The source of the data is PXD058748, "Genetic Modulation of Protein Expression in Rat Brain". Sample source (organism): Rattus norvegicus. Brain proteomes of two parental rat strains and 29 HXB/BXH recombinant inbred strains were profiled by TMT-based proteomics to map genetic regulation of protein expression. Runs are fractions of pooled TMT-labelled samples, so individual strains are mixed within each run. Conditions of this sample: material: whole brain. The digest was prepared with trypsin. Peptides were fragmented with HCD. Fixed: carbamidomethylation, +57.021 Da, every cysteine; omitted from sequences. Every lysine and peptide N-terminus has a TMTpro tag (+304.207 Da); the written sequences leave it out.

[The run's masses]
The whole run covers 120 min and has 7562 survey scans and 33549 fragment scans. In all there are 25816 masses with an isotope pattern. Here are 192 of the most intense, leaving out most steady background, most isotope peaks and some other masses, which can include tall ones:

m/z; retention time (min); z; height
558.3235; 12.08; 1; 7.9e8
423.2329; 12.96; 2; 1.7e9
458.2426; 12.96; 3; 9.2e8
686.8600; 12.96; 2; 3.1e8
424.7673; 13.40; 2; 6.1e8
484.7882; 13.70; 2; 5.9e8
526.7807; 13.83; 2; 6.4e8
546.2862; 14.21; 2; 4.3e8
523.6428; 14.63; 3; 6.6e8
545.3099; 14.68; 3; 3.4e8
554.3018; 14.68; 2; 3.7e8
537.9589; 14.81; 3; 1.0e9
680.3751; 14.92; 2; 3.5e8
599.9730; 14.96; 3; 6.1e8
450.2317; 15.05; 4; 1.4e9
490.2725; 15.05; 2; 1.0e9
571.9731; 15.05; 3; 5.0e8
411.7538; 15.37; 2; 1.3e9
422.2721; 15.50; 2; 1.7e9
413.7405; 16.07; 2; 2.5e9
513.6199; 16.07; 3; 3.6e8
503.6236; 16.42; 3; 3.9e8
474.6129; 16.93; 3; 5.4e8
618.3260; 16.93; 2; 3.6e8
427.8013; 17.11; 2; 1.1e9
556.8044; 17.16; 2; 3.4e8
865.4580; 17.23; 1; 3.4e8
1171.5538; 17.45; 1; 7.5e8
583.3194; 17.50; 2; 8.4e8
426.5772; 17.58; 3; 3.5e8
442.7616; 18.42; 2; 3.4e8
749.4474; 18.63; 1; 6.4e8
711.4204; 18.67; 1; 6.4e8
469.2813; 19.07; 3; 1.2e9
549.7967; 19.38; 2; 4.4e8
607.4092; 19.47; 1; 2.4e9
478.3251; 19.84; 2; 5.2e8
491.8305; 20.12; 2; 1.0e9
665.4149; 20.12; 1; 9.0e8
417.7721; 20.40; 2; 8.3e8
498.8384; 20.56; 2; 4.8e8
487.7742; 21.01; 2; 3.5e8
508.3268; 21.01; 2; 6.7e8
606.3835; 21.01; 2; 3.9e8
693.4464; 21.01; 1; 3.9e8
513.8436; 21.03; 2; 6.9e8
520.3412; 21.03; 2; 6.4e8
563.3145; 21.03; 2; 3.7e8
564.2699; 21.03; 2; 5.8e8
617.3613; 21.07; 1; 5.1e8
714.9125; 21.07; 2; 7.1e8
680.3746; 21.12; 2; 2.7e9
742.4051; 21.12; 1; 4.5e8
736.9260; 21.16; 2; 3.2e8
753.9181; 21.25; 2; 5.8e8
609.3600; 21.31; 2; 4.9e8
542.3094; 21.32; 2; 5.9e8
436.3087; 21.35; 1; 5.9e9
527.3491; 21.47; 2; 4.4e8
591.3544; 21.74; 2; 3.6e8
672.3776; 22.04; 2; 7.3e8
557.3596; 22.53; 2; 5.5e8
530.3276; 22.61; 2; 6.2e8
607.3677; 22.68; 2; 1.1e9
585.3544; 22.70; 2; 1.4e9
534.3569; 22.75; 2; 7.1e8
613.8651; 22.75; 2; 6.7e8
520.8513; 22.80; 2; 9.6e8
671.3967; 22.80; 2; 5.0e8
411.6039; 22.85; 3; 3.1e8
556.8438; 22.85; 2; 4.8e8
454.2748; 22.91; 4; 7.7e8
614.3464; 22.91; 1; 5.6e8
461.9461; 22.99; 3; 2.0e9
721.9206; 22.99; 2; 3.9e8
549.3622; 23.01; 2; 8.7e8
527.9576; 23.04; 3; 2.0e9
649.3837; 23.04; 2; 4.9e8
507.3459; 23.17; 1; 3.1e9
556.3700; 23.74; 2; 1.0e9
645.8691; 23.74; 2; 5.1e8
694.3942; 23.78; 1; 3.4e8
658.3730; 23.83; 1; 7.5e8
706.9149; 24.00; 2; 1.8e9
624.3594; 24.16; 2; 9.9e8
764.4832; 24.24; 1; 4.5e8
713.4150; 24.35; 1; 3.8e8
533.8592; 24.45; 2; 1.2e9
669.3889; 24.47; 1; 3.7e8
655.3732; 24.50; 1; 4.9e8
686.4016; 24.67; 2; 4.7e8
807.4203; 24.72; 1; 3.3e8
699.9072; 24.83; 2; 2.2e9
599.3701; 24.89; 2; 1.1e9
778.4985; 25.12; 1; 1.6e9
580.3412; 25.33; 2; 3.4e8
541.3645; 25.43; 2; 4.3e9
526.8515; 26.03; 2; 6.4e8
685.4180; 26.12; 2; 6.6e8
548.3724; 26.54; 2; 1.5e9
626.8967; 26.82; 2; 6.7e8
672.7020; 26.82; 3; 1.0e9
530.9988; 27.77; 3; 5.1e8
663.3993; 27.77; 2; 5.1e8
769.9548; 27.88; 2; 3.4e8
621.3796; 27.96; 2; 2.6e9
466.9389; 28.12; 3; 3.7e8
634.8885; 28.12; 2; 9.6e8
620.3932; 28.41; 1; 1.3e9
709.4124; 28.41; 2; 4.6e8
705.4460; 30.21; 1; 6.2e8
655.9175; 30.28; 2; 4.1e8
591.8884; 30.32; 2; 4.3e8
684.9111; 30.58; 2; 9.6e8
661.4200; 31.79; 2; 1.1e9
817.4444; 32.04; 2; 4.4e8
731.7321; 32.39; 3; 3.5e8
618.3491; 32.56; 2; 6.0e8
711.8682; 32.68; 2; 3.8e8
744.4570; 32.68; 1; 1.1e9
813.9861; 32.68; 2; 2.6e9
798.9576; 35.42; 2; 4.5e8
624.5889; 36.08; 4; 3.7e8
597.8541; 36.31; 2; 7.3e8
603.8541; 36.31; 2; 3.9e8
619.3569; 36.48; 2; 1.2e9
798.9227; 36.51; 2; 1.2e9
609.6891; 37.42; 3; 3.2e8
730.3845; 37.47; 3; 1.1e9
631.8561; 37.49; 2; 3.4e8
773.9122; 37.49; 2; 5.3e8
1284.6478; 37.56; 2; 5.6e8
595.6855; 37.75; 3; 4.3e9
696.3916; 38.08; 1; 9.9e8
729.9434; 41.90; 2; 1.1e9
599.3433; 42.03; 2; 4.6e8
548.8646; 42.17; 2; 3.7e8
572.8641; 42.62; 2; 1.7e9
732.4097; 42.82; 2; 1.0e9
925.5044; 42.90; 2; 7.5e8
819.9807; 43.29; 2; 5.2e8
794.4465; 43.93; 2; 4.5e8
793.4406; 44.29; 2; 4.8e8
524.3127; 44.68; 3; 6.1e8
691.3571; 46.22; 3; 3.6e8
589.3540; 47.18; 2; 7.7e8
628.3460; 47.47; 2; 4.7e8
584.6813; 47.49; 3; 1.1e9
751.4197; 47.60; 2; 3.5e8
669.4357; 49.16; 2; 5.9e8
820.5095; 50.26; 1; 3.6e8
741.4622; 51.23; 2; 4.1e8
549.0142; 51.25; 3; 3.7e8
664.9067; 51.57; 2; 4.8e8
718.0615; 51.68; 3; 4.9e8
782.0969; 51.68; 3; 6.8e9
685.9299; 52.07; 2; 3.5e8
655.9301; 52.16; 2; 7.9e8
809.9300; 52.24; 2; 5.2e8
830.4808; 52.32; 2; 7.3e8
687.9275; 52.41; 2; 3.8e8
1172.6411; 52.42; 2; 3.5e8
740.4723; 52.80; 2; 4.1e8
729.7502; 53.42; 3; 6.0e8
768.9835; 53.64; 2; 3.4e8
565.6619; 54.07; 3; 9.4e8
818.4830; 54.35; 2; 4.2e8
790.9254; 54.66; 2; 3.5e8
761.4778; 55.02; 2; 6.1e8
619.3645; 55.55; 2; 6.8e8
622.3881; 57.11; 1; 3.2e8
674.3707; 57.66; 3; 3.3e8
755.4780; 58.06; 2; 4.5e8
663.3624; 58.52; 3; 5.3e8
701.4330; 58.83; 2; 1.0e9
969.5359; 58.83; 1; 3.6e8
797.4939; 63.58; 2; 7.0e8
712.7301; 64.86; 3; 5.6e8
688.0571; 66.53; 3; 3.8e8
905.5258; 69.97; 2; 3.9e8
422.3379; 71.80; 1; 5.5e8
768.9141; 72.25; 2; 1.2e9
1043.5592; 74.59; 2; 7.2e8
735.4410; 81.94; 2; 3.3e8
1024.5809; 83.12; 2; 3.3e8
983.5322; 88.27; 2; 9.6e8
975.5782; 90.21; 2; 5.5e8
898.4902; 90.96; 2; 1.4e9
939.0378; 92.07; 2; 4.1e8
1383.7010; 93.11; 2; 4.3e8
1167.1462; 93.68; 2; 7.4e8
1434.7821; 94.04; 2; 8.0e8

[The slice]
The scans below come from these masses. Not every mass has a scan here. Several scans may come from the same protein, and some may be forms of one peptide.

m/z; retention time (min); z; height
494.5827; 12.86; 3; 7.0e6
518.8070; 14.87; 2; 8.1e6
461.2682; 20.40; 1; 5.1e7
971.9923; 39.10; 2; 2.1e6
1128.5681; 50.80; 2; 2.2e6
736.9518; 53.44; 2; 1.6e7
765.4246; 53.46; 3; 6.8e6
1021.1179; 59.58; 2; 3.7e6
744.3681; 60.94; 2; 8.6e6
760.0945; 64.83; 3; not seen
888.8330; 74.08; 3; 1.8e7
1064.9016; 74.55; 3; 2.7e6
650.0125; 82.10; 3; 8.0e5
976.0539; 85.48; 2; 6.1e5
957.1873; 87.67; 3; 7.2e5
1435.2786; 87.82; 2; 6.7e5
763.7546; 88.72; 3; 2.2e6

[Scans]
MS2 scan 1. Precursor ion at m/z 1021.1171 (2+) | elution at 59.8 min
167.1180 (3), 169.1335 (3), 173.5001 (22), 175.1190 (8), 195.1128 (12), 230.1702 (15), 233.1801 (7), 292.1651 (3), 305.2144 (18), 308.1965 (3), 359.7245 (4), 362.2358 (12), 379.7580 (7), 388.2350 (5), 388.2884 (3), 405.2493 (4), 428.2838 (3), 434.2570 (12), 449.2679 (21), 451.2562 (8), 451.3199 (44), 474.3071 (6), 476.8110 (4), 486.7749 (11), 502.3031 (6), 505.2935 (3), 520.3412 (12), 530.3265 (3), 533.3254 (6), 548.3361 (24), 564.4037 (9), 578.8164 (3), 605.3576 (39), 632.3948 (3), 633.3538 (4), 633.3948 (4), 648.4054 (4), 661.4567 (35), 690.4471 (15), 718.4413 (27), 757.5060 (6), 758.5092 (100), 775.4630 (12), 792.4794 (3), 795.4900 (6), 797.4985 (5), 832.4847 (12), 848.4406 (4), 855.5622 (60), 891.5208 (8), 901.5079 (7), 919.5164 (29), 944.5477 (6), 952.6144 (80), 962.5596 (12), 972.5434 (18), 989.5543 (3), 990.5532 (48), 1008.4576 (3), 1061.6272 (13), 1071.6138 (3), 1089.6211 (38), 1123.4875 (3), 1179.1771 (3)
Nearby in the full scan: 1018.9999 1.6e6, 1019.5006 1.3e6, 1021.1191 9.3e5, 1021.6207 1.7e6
Ions assigned:
451.3199 → y1
564.4037 → y2
661.4567 → y3
758.5092 → y4
855.5622 → y5
952.6144 → y6
362.2358 → b1
449.2679 → b2
548.3361 → b3
605.3576 → b4
718.4413 → b5
775.4630 → b6
832.4847 → b7
919.5164 → b8
990.5532 → b9
1089.6211 → b10
530.3265 → b3-H2O
901.5079 → b8-H2O
972.5434 → b9-H2O
1071.6138 → b10-H2O
520.3412 → a3
690.4471 → a5
891.5208 → a8
962.5596 → a9
1061.6272 → a10
167.1180 → int(PP-CO)
195.1128 → int(PP)
292.1651 → int(PPP)
308.1965 → int(PPI)
405.2493 → int(PPPI)
502.3031 → int(PPPPI)
305.2144 → tag ion
Best candidate: GSVGIGGSAVPPPPIK (0.99)

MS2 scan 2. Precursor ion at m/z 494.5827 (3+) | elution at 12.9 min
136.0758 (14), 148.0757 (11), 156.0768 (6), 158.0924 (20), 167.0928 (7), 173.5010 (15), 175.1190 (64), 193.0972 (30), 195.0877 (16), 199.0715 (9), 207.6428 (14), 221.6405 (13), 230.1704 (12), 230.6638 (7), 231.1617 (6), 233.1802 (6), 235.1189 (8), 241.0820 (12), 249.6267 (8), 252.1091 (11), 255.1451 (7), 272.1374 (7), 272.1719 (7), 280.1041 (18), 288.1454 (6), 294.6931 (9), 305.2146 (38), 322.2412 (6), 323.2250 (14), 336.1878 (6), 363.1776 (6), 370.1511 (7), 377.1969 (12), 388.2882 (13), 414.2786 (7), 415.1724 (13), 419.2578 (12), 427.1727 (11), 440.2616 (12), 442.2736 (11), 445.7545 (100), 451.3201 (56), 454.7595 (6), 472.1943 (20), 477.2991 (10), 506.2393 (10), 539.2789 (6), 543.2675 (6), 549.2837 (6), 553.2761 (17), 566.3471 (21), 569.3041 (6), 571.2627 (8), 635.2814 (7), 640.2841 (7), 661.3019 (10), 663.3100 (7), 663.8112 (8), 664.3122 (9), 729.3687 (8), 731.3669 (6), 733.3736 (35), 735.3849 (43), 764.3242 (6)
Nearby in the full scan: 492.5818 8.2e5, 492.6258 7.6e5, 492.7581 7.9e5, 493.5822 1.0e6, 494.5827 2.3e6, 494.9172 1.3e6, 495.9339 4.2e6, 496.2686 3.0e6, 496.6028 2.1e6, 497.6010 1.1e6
Ions assigned:
175.1190 → y1
377.1969 → y3
506.2393 → y4
635.2814 → y5
764.3242 → y6
231.1617 → b1++
553.2761 → b6++
158.0924 → y1-NH3
305.2146 → tag ion
Best candidate: RQEEEEAMR (0.99)

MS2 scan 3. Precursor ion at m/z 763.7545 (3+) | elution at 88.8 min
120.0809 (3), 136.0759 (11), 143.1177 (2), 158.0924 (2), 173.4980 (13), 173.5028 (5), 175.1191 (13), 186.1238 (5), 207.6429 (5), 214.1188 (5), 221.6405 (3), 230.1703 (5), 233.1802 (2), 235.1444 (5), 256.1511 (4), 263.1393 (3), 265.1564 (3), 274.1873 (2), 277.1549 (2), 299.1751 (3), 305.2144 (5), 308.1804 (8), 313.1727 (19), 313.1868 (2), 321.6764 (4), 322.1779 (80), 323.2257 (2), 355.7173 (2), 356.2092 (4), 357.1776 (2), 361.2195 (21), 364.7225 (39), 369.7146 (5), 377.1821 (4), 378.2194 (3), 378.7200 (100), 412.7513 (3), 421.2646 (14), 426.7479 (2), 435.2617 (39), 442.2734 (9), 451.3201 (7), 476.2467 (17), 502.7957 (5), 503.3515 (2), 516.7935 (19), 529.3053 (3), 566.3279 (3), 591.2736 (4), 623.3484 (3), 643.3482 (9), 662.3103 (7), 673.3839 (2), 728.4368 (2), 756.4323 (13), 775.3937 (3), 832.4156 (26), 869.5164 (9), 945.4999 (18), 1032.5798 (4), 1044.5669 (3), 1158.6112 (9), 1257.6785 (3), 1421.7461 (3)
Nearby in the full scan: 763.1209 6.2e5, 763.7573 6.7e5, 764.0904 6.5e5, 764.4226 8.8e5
Ions assigned:
175.1191 → y1
274.1873 → y2
361.2195 → y3
476.2467 → y4
591.2736 → y5
662.3103 → y6
775.3937 → y7
832.4156 → y8
945.4999 → y9
1044.5669 → y10
1158.6112 → y11
1257.6785 → y12
442.2734 → b1
221.6405 → b1++
529.3053 → b2
265.1564 → b2++
643.3482 → b3
322.1779 → b3++
756.4323 → b4
378.7200 → b4++
869.5164 → b5
435.2617 → b5++
1032.5798 → b6
516.7935 → b6++
566.3279 → b7++
623.3484 → b8++
158.0924 → y1-NH3
256.1511 → b2-H2O++
313.1727 → b3-H2O++
369.7146 → b4-H2O++
426.7479 → b5-NH3++
728.4368 → a4
186.1238 → int(VN-CO)
214.1188 → int(VN)
235.1444 → int(YV-CO)
263.1393 → int(YV)
277.1549 → int(LY)
313.1868 → int(VNV)
357.1776 → int(GLAD)
377.1821 → int(YVN)
136.0759 → immonium Y
305.2144 → tag ion
Best candidate: HSNLLYVNVIGLADDSVR (0.99)

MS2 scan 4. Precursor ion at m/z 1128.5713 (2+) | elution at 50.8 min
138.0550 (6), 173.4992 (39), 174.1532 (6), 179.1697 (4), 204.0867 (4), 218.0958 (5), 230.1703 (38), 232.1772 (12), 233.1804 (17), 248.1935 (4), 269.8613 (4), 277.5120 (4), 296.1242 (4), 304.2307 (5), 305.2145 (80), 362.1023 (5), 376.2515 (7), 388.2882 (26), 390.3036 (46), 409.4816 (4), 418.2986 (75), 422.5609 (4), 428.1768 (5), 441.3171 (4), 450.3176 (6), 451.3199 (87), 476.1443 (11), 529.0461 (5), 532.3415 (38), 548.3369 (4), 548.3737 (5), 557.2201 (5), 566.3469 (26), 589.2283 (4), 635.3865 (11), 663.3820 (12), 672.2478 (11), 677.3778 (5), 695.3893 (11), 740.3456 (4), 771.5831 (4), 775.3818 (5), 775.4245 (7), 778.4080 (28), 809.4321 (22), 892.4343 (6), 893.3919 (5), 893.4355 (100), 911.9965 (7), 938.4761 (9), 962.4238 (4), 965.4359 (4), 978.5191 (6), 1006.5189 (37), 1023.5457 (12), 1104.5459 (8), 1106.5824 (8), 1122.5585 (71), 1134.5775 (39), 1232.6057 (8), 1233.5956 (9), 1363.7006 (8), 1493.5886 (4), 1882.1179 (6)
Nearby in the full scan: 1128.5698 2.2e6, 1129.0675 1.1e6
Ions assigned:
451.3199 → y1
566.3469 → y2
695.3893 → y3
809.4321 → y4
938.4761 → y5
1122.5585 → y7
1363.7006 → y9
418.2986 → b1
532.3415 → b2
663.3820 → b3
778.4080 → b4
893.4355 → b5
1006.5189 → b6
1134.5775 → b7
548.3369 → y2-H2O
677.3778 → y3-H2O
1104.5459 → y7-H2O
1232.6057 → y8-H2O
1233.5956 → y8-NH3
390.3036 → a1
635.3865 → a3
978.5191 → a6
1106.5824 → a7
362.1023 → int(MDD)
428.1768 → int(PSEN)
476.1443 → int(NMDD)
557.2201 → int(PSENE)
672.2478 → int(PSENED)
305.2145 → tag ion
Best candidate: INMDDLQPSENEDK (0.99)

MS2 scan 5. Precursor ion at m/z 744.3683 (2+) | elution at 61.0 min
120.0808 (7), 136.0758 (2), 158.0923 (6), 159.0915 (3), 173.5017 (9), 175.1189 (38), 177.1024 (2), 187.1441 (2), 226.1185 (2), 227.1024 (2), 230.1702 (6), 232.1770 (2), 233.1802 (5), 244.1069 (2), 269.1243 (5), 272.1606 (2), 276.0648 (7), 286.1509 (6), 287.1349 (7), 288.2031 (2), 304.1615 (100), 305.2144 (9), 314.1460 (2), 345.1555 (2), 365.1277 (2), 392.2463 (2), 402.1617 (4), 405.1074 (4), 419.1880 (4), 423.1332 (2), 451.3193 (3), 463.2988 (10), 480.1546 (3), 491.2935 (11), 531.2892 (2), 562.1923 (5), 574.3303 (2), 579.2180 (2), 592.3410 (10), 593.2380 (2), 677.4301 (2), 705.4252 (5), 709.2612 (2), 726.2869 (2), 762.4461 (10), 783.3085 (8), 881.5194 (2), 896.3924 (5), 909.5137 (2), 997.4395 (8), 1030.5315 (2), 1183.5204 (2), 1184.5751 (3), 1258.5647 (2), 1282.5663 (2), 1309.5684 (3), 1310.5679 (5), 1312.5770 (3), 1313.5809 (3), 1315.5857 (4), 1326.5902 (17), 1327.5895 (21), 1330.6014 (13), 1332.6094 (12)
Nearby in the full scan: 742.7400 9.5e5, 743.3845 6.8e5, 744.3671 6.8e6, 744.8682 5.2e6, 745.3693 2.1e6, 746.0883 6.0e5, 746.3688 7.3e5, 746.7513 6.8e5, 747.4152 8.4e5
Ions assigned:
175.1189 → y1
304.1615 → y2
419.1880 → y3
579.2180 → y4
726.2869 → y5
783.3085 → y6
896.3924 → y7
997.4395 → y8
491.2935 → b1
592.3410 → b2
705.4252 → b3
762.4461 → b4
909.5137 → b5
1184.5751 → b7
158.0923 → y1-NH3
286.1509 → y2-H2O
287.1349 → y2-NH3
402.1617 → y3-NH3
562.1923 → y4-NH3
709.2612 → y5-NH3
574.3303 → b2-H2O
463.2988 → a1
677.4301 → a3
881.5194 → a5
272.1606 → int(TLG)
276.0648 → int(CD)
365.1277 → int(GFC)
405.1074 → int(CDE)
423.1332 → int(FCD)
480.1546 → int(GFCD)
120.0808 → immonium F
159.0915 → immonium W
305.2144 → tag ion
Best candidate: WTLGFCDER (0.99)

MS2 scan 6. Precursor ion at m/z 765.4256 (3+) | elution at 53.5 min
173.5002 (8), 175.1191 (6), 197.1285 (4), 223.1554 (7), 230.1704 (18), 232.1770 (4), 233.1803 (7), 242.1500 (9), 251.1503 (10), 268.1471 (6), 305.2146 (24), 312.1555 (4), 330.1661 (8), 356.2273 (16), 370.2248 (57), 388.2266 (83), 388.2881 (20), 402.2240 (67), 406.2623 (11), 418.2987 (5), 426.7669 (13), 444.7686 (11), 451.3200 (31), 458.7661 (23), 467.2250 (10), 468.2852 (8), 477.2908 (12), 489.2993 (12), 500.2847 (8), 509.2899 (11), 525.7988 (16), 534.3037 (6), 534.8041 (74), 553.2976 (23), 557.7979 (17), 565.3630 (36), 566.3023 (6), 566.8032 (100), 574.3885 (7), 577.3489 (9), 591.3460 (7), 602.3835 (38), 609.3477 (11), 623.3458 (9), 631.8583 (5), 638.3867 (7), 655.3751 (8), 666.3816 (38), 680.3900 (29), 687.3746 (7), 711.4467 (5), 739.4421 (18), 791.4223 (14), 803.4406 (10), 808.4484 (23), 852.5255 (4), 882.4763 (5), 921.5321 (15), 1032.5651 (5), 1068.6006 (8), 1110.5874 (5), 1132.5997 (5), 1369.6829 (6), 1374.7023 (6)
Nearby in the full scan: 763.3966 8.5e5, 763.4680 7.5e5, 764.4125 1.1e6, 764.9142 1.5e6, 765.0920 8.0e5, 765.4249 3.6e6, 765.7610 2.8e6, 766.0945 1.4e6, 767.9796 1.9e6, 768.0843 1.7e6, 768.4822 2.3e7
Ions assigned:
451.3200 → y1
565.3630 → y2
680.3900 → y3
808.4484 → y4
921.5321 → y5
406.2623 → b1
553.2976 → b2
666.3816 → b3
803.4406 → b4
402.2240 → b4++
458.7661 → b5++
509.2899 → b6++
1132.5997 → b7
566.8032 → b7++
623.3458 → b8++
687.3746 → b9++
791.4223 → y4-NH3
1032.5651 → y6-NH3
489.2993 → b2-CH4SO
602.3835 → b3-CH4SO
739.4421 → b4-CH4SO
852.5255 → b5-CH4SO
500.2847 → b6-H2O++
1068.6006 → b7-CH4SO
557.7979 → b7-H2O++
638.3867 → a3
223.1554 → int(LH-CO)
242.1500 → int(IQ)
251.1503 → int(LH)
312.1555 → int(LTD-H2O)
330.1661 → int(LTD)
467.2250 → int(HLTD)
305.2146 → tag ion
Best candidate: TM(ox)LHLTDIQLQDNK (0.99)

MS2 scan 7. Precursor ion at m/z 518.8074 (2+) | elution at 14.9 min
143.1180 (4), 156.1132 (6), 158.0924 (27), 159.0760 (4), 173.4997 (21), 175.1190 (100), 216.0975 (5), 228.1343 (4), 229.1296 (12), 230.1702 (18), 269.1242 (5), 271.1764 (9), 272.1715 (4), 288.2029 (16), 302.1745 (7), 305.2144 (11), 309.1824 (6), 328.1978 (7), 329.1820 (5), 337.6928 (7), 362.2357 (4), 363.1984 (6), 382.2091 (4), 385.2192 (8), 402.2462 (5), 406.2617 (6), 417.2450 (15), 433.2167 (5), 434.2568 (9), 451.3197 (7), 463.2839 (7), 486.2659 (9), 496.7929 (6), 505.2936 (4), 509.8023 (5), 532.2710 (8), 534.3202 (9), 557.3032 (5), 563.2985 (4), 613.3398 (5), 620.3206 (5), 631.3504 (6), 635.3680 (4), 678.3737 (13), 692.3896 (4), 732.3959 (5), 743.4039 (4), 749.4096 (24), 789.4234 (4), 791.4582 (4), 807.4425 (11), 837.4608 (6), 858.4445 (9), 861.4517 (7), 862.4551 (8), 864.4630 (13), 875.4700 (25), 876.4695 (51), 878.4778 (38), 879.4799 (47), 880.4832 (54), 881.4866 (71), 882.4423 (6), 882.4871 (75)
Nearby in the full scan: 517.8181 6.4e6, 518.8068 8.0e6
Ions assigned:
175.1190 → y1
288.2029 → y2
402.2462 → y4
631.3504 → y7
406.2617 → b1
463.2839 → b2
534.3202 → b3
635.3680 → b4
692.3896 → b5
749.4096 → b6
158.0924 → y1-NH3
271.1764 → y2-NH3
328.1978 → y3-NH3
385.2192 → y4-NH3
486.2659 → y5-NH3
557.3032 → y6-NH3
613.3398 → y7-H2O
509.8023 → prec-H2O++
216.0975 → int(TGG)
228.1343 → int(GGL)
329.1820 → int(TGGL)
305.2144 → tag ion
Best candidate: TGATGGLR (0.99)

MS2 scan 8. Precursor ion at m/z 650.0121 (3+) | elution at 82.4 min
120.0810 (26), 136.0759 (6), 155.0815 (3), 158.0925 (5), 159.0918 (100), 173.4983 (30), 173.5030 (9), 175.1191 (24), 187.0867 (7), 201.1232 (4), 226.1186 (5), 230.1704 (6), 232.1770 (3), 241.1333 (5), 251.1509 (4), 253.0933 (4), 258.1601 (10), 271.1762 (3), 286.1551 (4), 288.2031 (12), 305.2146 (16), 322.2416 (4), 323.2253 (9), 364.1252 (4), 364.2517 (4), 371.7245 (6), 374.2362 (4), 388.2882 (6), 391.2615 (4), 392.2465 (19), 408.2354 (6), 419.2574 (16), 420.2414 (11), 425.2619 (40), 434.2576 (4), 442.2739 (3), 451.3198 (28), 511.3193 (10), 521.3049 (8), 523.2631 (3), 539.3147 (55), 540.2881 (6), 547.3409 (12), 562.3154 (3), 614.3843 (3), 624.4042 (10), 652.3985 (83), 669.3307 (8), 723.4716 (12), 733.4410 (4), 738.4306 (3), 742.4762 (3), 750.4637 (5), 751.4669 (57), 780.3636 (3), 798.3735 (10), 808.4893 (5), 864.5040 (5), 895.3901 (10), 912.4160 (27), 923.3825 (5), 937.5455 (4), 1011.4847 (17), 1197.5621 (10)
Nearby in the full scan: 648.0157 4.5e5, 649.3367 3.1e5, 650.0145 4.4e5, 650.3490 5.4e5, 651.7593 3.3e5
Ions assigned:
175.1191 → y1
288.2031 → y2
425.2619 → y3
540.2881 → y4
669.3307 → y5
798.3735 → y6
912.4160 → y7
1011.4847 → y8
1197.5621 → y9
392.2465 → b1
539.3147 → b2
652.3985 → b3
751.4669 → b4
937.5455 → b5
158.0925 → y1-NH3
271.1762 → y2-NH3
408.2354 → y3-NH3
523.2631 → y4-NH3
780.3636 → y6-H2O
895.3901 → y7-NH3
521.3049 → b2-H2O
364.2517 → a1
511.3193 → a2
624.4042 → a3
723.4716 → a4
251.1509 → int(HL)
253.0933 → int(DH)
258.1601 → int(VW-CO)
286.1551 → int(VW)
120.0810 → immonium F
159.0918 → immonium W
305.2146 → tag ion
Best candidate: SFLVWVNEEDHLR (0.99)

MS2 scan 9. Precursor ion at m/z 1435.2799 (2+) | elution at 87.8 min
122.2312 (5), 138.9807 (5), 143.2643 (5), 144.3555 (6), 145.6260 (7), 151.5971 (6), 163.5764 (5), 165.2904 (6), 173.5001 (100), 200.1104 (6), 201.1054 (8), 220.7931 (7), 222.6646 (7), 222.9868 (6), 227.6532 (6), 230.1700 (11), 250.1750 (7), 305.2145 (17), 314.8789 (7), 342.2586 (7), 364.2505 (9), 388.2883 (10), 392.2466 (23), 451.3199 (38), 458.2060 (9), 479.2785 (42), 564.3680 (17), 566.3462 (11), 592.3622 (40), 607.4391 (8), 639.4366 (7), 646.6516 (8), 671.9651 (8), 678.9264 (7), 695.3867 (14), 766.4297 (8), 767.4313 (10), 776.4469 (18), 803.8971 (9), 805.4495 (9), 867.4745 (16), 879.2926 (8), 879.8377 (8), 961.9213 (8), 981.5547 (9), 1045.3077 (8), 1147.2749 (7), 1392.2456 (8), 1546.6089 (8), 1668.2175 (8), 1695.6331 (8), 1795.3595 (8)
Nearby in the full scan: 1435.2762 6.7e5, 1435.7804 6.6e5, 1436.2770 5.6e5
Ions assigned:
451.3199 → y1
566.3462 → y2
695.3867 → y3
766.4297 → y4
867.4745 → y5
392.2466 → b1
479.2785 → b2
592.3622 → b3
776.4469 → b5
364.2505 → a1
564.3680 → a3
458.2060 → int(PMSAA)
305.2145 → tag ion
Best candidate: SSLPSPMSAALSSQQLLTAEDK (0.90)

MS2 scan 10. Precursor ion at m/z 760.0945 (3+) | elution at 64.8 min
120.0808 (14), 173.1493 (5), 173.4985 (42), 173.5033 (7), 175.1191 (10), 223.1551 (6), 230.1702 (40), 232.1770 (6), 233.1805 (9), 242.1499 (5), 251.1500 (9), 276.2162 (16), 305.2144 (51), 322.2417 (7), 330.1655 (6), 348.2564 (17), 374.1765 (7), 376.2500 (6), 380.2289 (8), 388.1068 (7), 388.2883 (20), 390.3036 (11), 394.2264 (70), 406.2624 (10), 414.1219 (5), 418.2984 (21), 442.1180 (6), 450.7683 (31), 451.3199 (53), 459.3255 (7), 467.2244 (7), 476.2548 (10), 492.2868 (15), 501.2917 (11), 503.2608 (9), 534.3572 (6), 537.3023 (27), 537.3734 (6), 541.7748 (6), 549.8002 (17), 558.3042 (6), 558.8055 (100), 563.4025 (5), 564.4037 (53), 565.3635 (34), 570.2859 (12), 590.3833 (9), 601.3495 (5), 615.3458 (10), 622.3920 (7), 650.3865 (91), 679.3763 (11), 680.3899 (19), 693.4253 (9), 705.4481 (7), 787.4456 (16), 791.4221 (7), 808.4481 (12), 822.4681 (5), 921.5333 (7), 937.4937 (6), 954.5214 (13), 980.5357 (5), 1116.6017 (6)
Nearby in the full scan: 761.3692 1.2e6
Compared with scan 6, this peptide measures about 15.99 Da lighter. Shared peaks include that scan's b1, y1, y2, y3, y4 and y5. Moved by the same mass, divided by the ion's charge: that scan's b2 to 537.3023, b3 to 650.3865, b4 to 787.4456, b4++ to 394.2264, b5++ to 450.7683.
Ions assigned:
451.3199 → y1
565.3635 → y2
680.3899 → y3
808.4481 → y4
921.5333 → y5
406.2624 → b1
537.3023 → b2
650.3865 → b3
787.4456 → b4
394.2264 → b4++
450.7683 → b5++
501.2917 → b6++
1116.6017 → b7
558.8055 → b7++
615.3458 → b8++
679.3763 → b9++
791.4221 → y4-NH3
492.2868 → b6-H2O++
549.8002 → b7-H2O++
622.3920 → a3
223.1551 → int(LH-CO)
242.1499 → int(IQ)
251.1500 → int(LH)
330.1655 → int(LTD)
467.2244 → int(HLTD)
305.2144 → tag ion
Best candidate: TMLHLTDIQLQDNK (0.99)

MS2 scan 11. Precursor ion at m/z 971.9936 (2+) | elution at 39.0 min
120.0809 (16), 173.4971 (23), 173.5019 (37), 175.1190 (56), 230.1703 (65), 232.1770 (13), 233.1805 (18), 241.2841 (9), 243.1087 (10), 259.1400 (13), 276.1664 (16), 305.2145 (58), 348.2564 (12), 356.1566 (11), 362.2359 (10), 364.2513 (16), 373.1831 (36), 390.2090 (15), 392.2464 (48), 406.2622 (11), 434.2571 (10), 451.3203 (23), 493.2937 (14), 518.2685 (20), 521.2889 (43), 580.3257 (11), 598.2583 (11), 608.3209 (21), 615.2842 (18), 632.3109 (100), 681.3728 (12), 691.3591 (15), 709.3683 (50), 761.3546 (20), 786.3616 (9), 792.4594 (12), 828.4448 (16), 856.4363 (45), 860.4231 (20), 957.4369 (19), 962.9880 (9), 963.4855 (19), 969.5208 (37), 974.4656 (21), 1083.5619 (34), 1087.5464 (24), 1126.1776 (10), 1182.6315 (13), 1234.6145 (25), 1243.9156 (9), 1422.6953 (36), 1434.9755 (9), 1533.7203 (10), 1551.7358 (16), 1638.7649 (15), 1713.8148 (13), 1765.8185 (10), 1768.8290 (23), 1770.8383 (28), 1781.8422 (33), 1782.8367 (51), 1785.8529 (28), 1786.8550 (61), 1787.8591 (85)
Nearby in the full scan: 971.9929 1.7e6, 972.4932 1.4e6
Ions assigned:
175.1190 → y1
276.1664 → y2
390.2090 → y3
518.2685 → y4
632.3109 → y5
761.3546 → y6
860.4231 → y7
974.4656 → y8
1087.5464 → y9
1234.6145 → y10
1422.6953 → y12
1551.7358 → y13
392.2464 → b1
521.2889 → b2
608.3209 → b3
709.3683 → b4
856.4363 → b5
969.5208 → b6
1083.5619 → b7
1182.6315 → b8
259.1400 → y2-NH3
373.1831 → y3-NH3
615.2842 → y5-NH3
957.4369 → y8-NH3
1533.7203 → y13-H2O
691.3591 → b4-H2O
364.2513 → a1
493.2937 → a2
580.3257 → a3
681.3728 → a4
828.4448 → a5
962.9880 → prec-H2O++
963.4855 → prec-NH3++
243.1087 → int(NQ)
120.0809 → immonium F
305.2145 → tag ion
Best candidate: SESTFLNVENQNTR (0.99)

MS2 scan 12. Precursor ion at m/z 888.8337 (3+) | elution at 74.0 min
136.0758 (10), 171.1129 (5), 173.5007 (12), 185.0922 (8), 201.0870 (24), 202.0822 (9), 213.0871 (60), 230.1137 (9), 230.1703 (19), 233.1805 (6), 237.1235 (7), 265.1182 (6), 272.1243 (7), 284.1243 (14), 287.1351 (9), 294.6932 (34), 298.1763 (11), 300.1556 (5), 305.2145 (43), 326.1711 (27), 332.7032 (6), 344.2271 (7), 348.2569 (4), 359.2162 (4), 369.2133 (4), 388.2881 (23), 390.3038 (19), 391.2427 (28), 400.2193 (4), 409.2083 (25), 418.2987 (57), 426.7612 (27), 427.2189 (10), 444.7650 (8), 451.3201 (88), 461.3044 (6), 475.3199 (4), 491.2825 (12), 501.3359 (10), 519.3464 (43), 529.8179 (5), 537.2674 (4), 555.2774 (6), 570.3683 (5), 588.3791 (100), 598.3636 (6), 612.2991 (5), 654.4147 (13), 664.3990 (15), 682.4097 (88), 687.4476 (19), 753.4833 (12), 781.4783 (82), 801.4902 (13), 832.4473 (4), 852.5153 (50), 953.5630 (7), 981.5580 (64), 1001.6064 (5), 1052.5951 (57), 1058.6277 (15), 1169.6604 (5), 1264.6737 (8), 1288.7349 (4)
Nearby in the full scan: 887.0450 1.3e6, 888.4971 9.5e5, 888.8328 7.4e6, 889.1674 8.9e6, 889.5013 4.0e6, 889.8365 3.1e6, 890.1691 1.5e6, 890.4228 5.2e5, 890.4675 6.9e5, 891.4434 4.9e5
Ions assigned:
451.3201 → y1
588.3791 → y2
294.6932 → y2++
687.4476 → y3
344.2271 → y3++
801.4902 → y4
444.7650 → y5++
1001.6064 → y6
1058.6277 → y7
529.8179 → y7++
418.2987 → b1
519.3464 → b2
682.4097 → b3
781.4783 → b4
852.5153 → b5
981.5580 → b6
1052.5951 → b7
1264.6737 → b9
570.3683 → y2-H2O
1169.6604 → y8-NH3
501.3359 → b2-H2O
664.3990 → b3-H2O
390.3038 → a1
654.4147 → a3
753.4833 → a4
953.5630 → a6
171.1129 → int(VA)
185.0922 → int(PD-CO)
201.0870 → int(AE)
202.0822 → int(SN)
213.0871 → int(PD)
230.1137 → int(TQ)
237.1235 → int(TY-CO)
265.1182 → int(TY)
272.1243 → int(AEA)
284.1243 → int(APD)
287.1351 → int(TQG)
300.1556 → int(VAE)
326.1711 → int(PDL)
400.2193 → int(LTQG)
427.2189 → int(PDLT)
555.2774 → int(PDLTQ)
612.2991 → int(PDLTQG)
136.0758 → immonium Y
305.2145 → tag ion
Best candidate: LTYVAEAPDLTQGLSNVHK (0.99)

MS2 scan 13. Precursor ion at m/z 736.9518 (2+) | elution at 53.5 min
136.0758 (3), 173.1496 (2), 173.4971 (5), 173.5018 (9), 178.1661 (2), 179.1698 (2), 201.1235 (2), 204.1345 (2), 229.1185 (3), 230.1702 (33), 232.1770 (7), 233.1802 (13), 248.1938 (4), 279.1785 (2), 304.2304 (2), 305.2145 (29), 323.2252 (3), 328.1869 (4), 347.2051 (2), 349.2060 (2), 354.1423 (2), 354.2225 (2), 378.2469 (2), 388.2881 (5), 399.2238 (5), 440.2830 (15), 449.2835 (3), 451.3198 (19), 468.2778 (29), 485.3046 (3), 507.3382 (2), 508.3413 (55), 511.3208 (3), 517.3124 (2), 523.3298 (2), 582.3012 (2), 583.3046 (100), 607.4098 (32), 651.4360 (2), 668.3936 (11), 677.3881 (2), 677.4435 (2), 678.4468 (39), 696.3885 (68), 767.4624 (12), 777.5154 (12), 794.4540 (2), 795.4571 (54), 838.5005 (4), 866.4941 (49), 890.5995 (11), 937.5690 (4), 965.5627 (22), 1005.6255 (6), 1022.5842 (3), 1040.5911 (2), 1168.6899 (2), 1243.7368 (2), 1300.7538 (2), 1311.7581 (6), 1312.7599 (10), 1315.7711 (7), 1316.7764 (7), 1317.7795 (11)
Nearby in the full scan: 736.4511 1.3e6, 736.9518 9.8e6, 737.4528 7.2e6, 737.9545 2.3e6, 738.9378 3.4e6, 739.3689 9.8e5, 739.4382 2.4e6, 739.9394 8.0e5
Ions assigned:
451.3198 → y1
508.3413 → y2
607.4098 → y3
678.4468 → y4
777.5154 → y5
890.5995 → y6
1005.6255 → y7
468.2778 → b1
583.3046 → b2
696.3885 → b3
795.4571 → b4
866.4941 → b5
965.5627 → b6
1022.5842 → b7
440.2830 → a1
668.3936 → a3
767.4624 → a4
838.5005 → a5
937.5690 → a6
201.1235 → int(DL-CO)
229.1185 → int(DL)
328.1869 → int(DLV)
399.2238 → int(DLVA)
136.0758 → immonium Y
305.2145 → tag ion
Best candidate: YDLVAVGK (0.99)

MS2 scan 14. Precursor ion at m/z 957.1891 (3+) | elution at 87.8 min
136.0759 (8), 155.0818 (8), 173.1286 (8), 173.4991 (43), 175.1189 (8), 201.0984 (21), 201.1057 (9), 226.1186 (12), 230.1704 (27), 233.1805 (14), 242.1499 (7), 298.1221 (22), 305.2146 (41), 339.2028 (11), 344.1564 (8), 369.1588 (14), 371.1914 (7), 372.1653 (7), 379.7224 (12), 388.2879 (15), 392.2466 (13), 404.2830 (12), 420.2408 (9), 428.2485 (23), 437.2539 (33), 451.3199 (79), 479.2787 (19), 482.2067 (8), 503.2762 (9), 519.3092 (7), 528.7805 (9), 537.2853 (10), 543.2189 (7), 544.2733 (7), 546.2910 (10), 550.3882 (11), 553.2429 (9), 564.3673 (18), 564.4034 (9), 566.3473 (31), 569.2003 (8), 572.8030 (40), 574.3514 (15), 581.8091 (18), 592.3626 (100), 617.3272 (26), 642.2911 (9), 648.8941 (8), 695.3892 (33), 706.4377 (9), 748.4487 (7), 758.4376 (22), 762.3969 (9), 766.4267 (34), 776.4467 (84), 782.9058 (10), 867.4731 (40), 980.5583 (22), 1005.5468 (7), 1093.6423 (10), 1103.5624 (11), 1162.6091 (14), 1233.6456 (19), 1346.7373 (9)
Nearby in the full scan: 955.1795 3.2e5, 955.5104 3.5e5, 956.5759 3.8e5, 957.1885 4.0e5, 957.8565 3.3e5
Same neutral mass as scan 9, at another charge and at about the same time. The peaks in common include that scan's b2, b3, b5, y1, y2, y3, y4 and y5.
Ions assigned:
451.3199 → y1
566.3473 → y2
695.3892 → y3
766.4267 → y4
867.4731 → y5
980.5583 → y6
1093.6423 → y7
392.2466 → b1
479.2787 → b2
592.3626 → b3
776.4467 → b5
1162.6091 → b9
1233.6456 → b10
1346.7373 → b11
574.3514 → b3-H2O
758.4376 → b5-H2O
564.3673 → a3
748.4487 → a5
242.1499 → int(QL)
344.1564 → int(SQQ)
305.2146 → tag ion
Best candidate: SSLPSPMSAALSSQQLLTAEDK (0.99)

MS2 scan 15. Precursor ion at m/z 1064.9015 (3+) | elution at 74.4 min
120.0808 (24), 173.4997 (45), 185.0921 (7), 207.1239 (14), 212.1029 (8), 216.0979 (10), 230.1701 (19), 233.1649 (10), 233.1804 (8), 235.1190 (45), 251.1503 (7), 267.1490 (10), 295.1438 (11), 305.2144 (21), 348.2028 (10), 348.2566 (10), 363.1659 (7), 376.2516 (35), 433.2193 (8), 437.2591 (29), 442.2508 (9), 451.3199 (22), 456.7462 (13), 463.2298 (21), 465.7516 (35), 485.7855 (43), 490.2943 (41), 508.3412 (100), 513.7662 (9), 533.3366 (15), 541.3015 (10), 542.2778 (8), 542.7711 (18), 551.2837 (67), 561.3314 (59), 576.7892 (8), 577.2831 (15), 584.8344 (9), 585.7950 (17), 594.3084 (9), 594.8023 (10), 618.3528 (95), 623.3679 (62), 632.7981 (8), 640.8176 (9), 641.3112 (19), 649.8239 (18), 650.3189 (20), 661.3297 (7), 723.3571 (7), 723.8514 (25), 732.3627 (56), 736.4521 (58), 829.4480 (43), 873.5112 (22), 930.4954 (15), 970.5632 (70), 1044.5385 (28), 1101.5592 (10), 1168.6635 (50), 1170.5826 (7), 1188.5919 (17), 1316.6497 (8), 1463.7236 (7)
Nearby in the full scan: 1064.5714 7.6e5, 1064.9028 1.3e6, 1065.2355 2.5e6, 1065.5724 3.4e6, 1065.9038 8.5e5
Ions assigned:
451.3199 → y1
508.3412 → y2
623.3679 → y3
736.4521 → y4
873.5112 → y5
437.2591 → y5++
970.5632 → y6
485.7855 → y6++
1168.6635 → y8
584.8344 → y8++
376.2516 → b1
490.2943 → b2
561.3314 → b3
618.3528 → b4
829.4480 → b6
930.4954 → b7
1044.5385 → b8
1101.5592 → b9
1188.5919 → b10
1316.6497 → b11
1463.7236 → b12
1170.5826 → b10-H2O
348.2566 → a1
533.3366 → a3
207.1239 → int(PH-CO)
212.1029 → int(PN)
216.0979 → int(NT)
235.1190 → int(PH)
251.1503 → int(HL)
267.1490 → int(FF-CO)
295.1438 → int(FF)
348.2028 → int(PHL)
363.1659 → int(SQF)
433.2193 → int(PTPH)
463.2298 → int(PHLD)
661.3297 → int(PTPHLD)
120.0808 → immonium F
305.2144 → tag ion
Best candidate: ANAGPNTNGSQFFITTVPTPHLDGK (0.99)

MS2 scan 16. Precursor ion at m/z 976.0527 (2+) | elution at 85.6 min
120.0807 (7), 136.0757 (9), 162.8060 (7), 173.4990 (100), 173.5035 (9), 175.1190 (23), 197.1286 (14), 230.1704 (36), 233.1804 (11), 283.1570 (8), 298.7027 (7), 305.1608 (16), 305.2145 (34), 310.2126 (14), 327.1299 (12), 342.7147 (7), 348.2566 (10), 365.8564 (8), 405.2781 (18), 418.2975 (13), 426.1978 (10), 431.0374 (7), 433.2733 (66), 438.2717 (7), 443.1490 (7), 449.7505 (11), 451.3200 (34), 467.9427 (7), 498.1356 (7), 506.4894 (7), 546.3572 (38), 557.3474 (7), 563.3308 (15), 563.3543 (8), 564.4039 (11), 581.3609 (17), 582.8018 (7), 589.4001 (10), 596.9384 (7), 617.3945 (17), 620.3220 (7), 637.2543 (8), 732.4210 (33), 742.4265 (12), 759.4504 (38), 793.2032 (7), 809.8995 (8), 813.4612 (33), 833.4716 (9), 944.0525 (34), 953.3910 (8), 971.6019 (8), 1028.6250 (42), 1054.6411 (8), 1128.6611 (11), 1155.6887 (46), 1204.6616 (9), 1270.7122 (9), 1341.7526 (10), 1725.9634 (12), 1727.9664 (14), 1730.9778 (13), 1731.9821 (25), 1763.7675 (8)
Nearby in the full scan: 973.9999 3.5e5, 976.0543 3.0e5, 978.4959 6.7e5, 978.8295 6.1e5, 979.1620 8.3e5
Ions assigned:
175.1190 → y1
563.3308 → y4
759.4504 → y6
971.6019 → y8
433.2733 → b1
546.3572 → b2
617.3945 → b3
732.4210 → b4
833.4716 → b5
305.1608 → y2-NH3
742.4265 → y6-NH3
1054.6411 → y9-CH4SO
1155.6887 → y10-CH4SO
1270.7122 → y11-CH4SO
1341.7526 → y12-CH4SO
1128.6611 → b8-CH4SO
405.2781 → a1
589.4001 → a3
944.0525 → prec-CH4SO++
310.2126 → int(VLP)
438.2717 → int(PVIQ)
120.0807 → immonium F
305.2145 → tag ion
Best candidate: QLADTM(ox)VLPVIQFR (0.99)

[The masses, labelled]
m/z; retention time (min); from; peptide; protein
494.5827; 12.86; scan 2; RQEEEEAMR; Ythdf3
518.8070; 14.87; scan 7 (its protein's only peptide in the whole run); TGATGGLR; Tmem229a (rests on one peptide)
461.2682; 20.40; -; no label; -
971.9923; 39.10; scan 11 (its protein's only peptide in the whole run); SESTFLNVENQNTR; Pcdh19 (rests on one peptide)
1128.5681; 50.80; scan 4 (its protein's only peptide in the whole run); INMDDLQPSENEDK; Cacna1c (rests on one peptide)
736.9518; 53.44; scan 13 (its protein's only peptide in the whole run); YDLVAVGK; Gpaa1 (rests on one peptide)
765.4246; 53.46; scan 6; TM(ox)LHLTDIQLQDNK; Sacm1l
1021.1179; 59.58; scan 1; GSVGIGGSAVPPPPIK; Ythdf3
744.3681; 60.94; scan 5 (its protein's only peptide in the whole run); WTLGFCDER; Pgls (rests on one peptide)
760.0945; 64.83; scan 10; TMLHLTDIQLQDNK; Sacm1l
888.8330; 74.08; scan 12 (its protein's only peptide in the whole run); LTYVAEAPDLTQGLSNVHK; Nos1 (rests on one peptide)
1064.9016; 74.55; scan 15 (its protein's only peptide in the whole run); ANAGPNTNGSQFFITTVPTPHLDGK; Ppid (rests on one peptide)
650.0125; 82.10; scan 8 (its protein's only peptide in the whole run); SFLVWVNEEDHLR; Ckm (rests on one peptide)
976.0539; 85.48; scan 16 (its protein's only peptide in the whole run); QLADTM(ox)VLPVIQFR; Appl2 (rests on one peptide)
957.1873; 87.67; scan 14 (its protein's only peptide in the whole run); SSLPSPMSAALSSQQLLTAEDK; Eif4g3 (rests on one peptide)
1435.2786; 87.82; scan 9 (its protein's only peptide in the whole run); SSLPSPMSAALSSQQLLTAEDK; Eif4g3 (rests on one peptide)
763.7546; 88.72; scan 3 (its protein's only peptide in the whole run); HSNLLYVNVIGLADDSVR; Prepl (rests on one peptide)

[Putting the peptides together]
- Scans 1 and 2: 2 peptides of YTH domain-containing family protein (Ythdf3, A6IH99). These scans cover residues 259-274 and 572-580 of its 588 residues.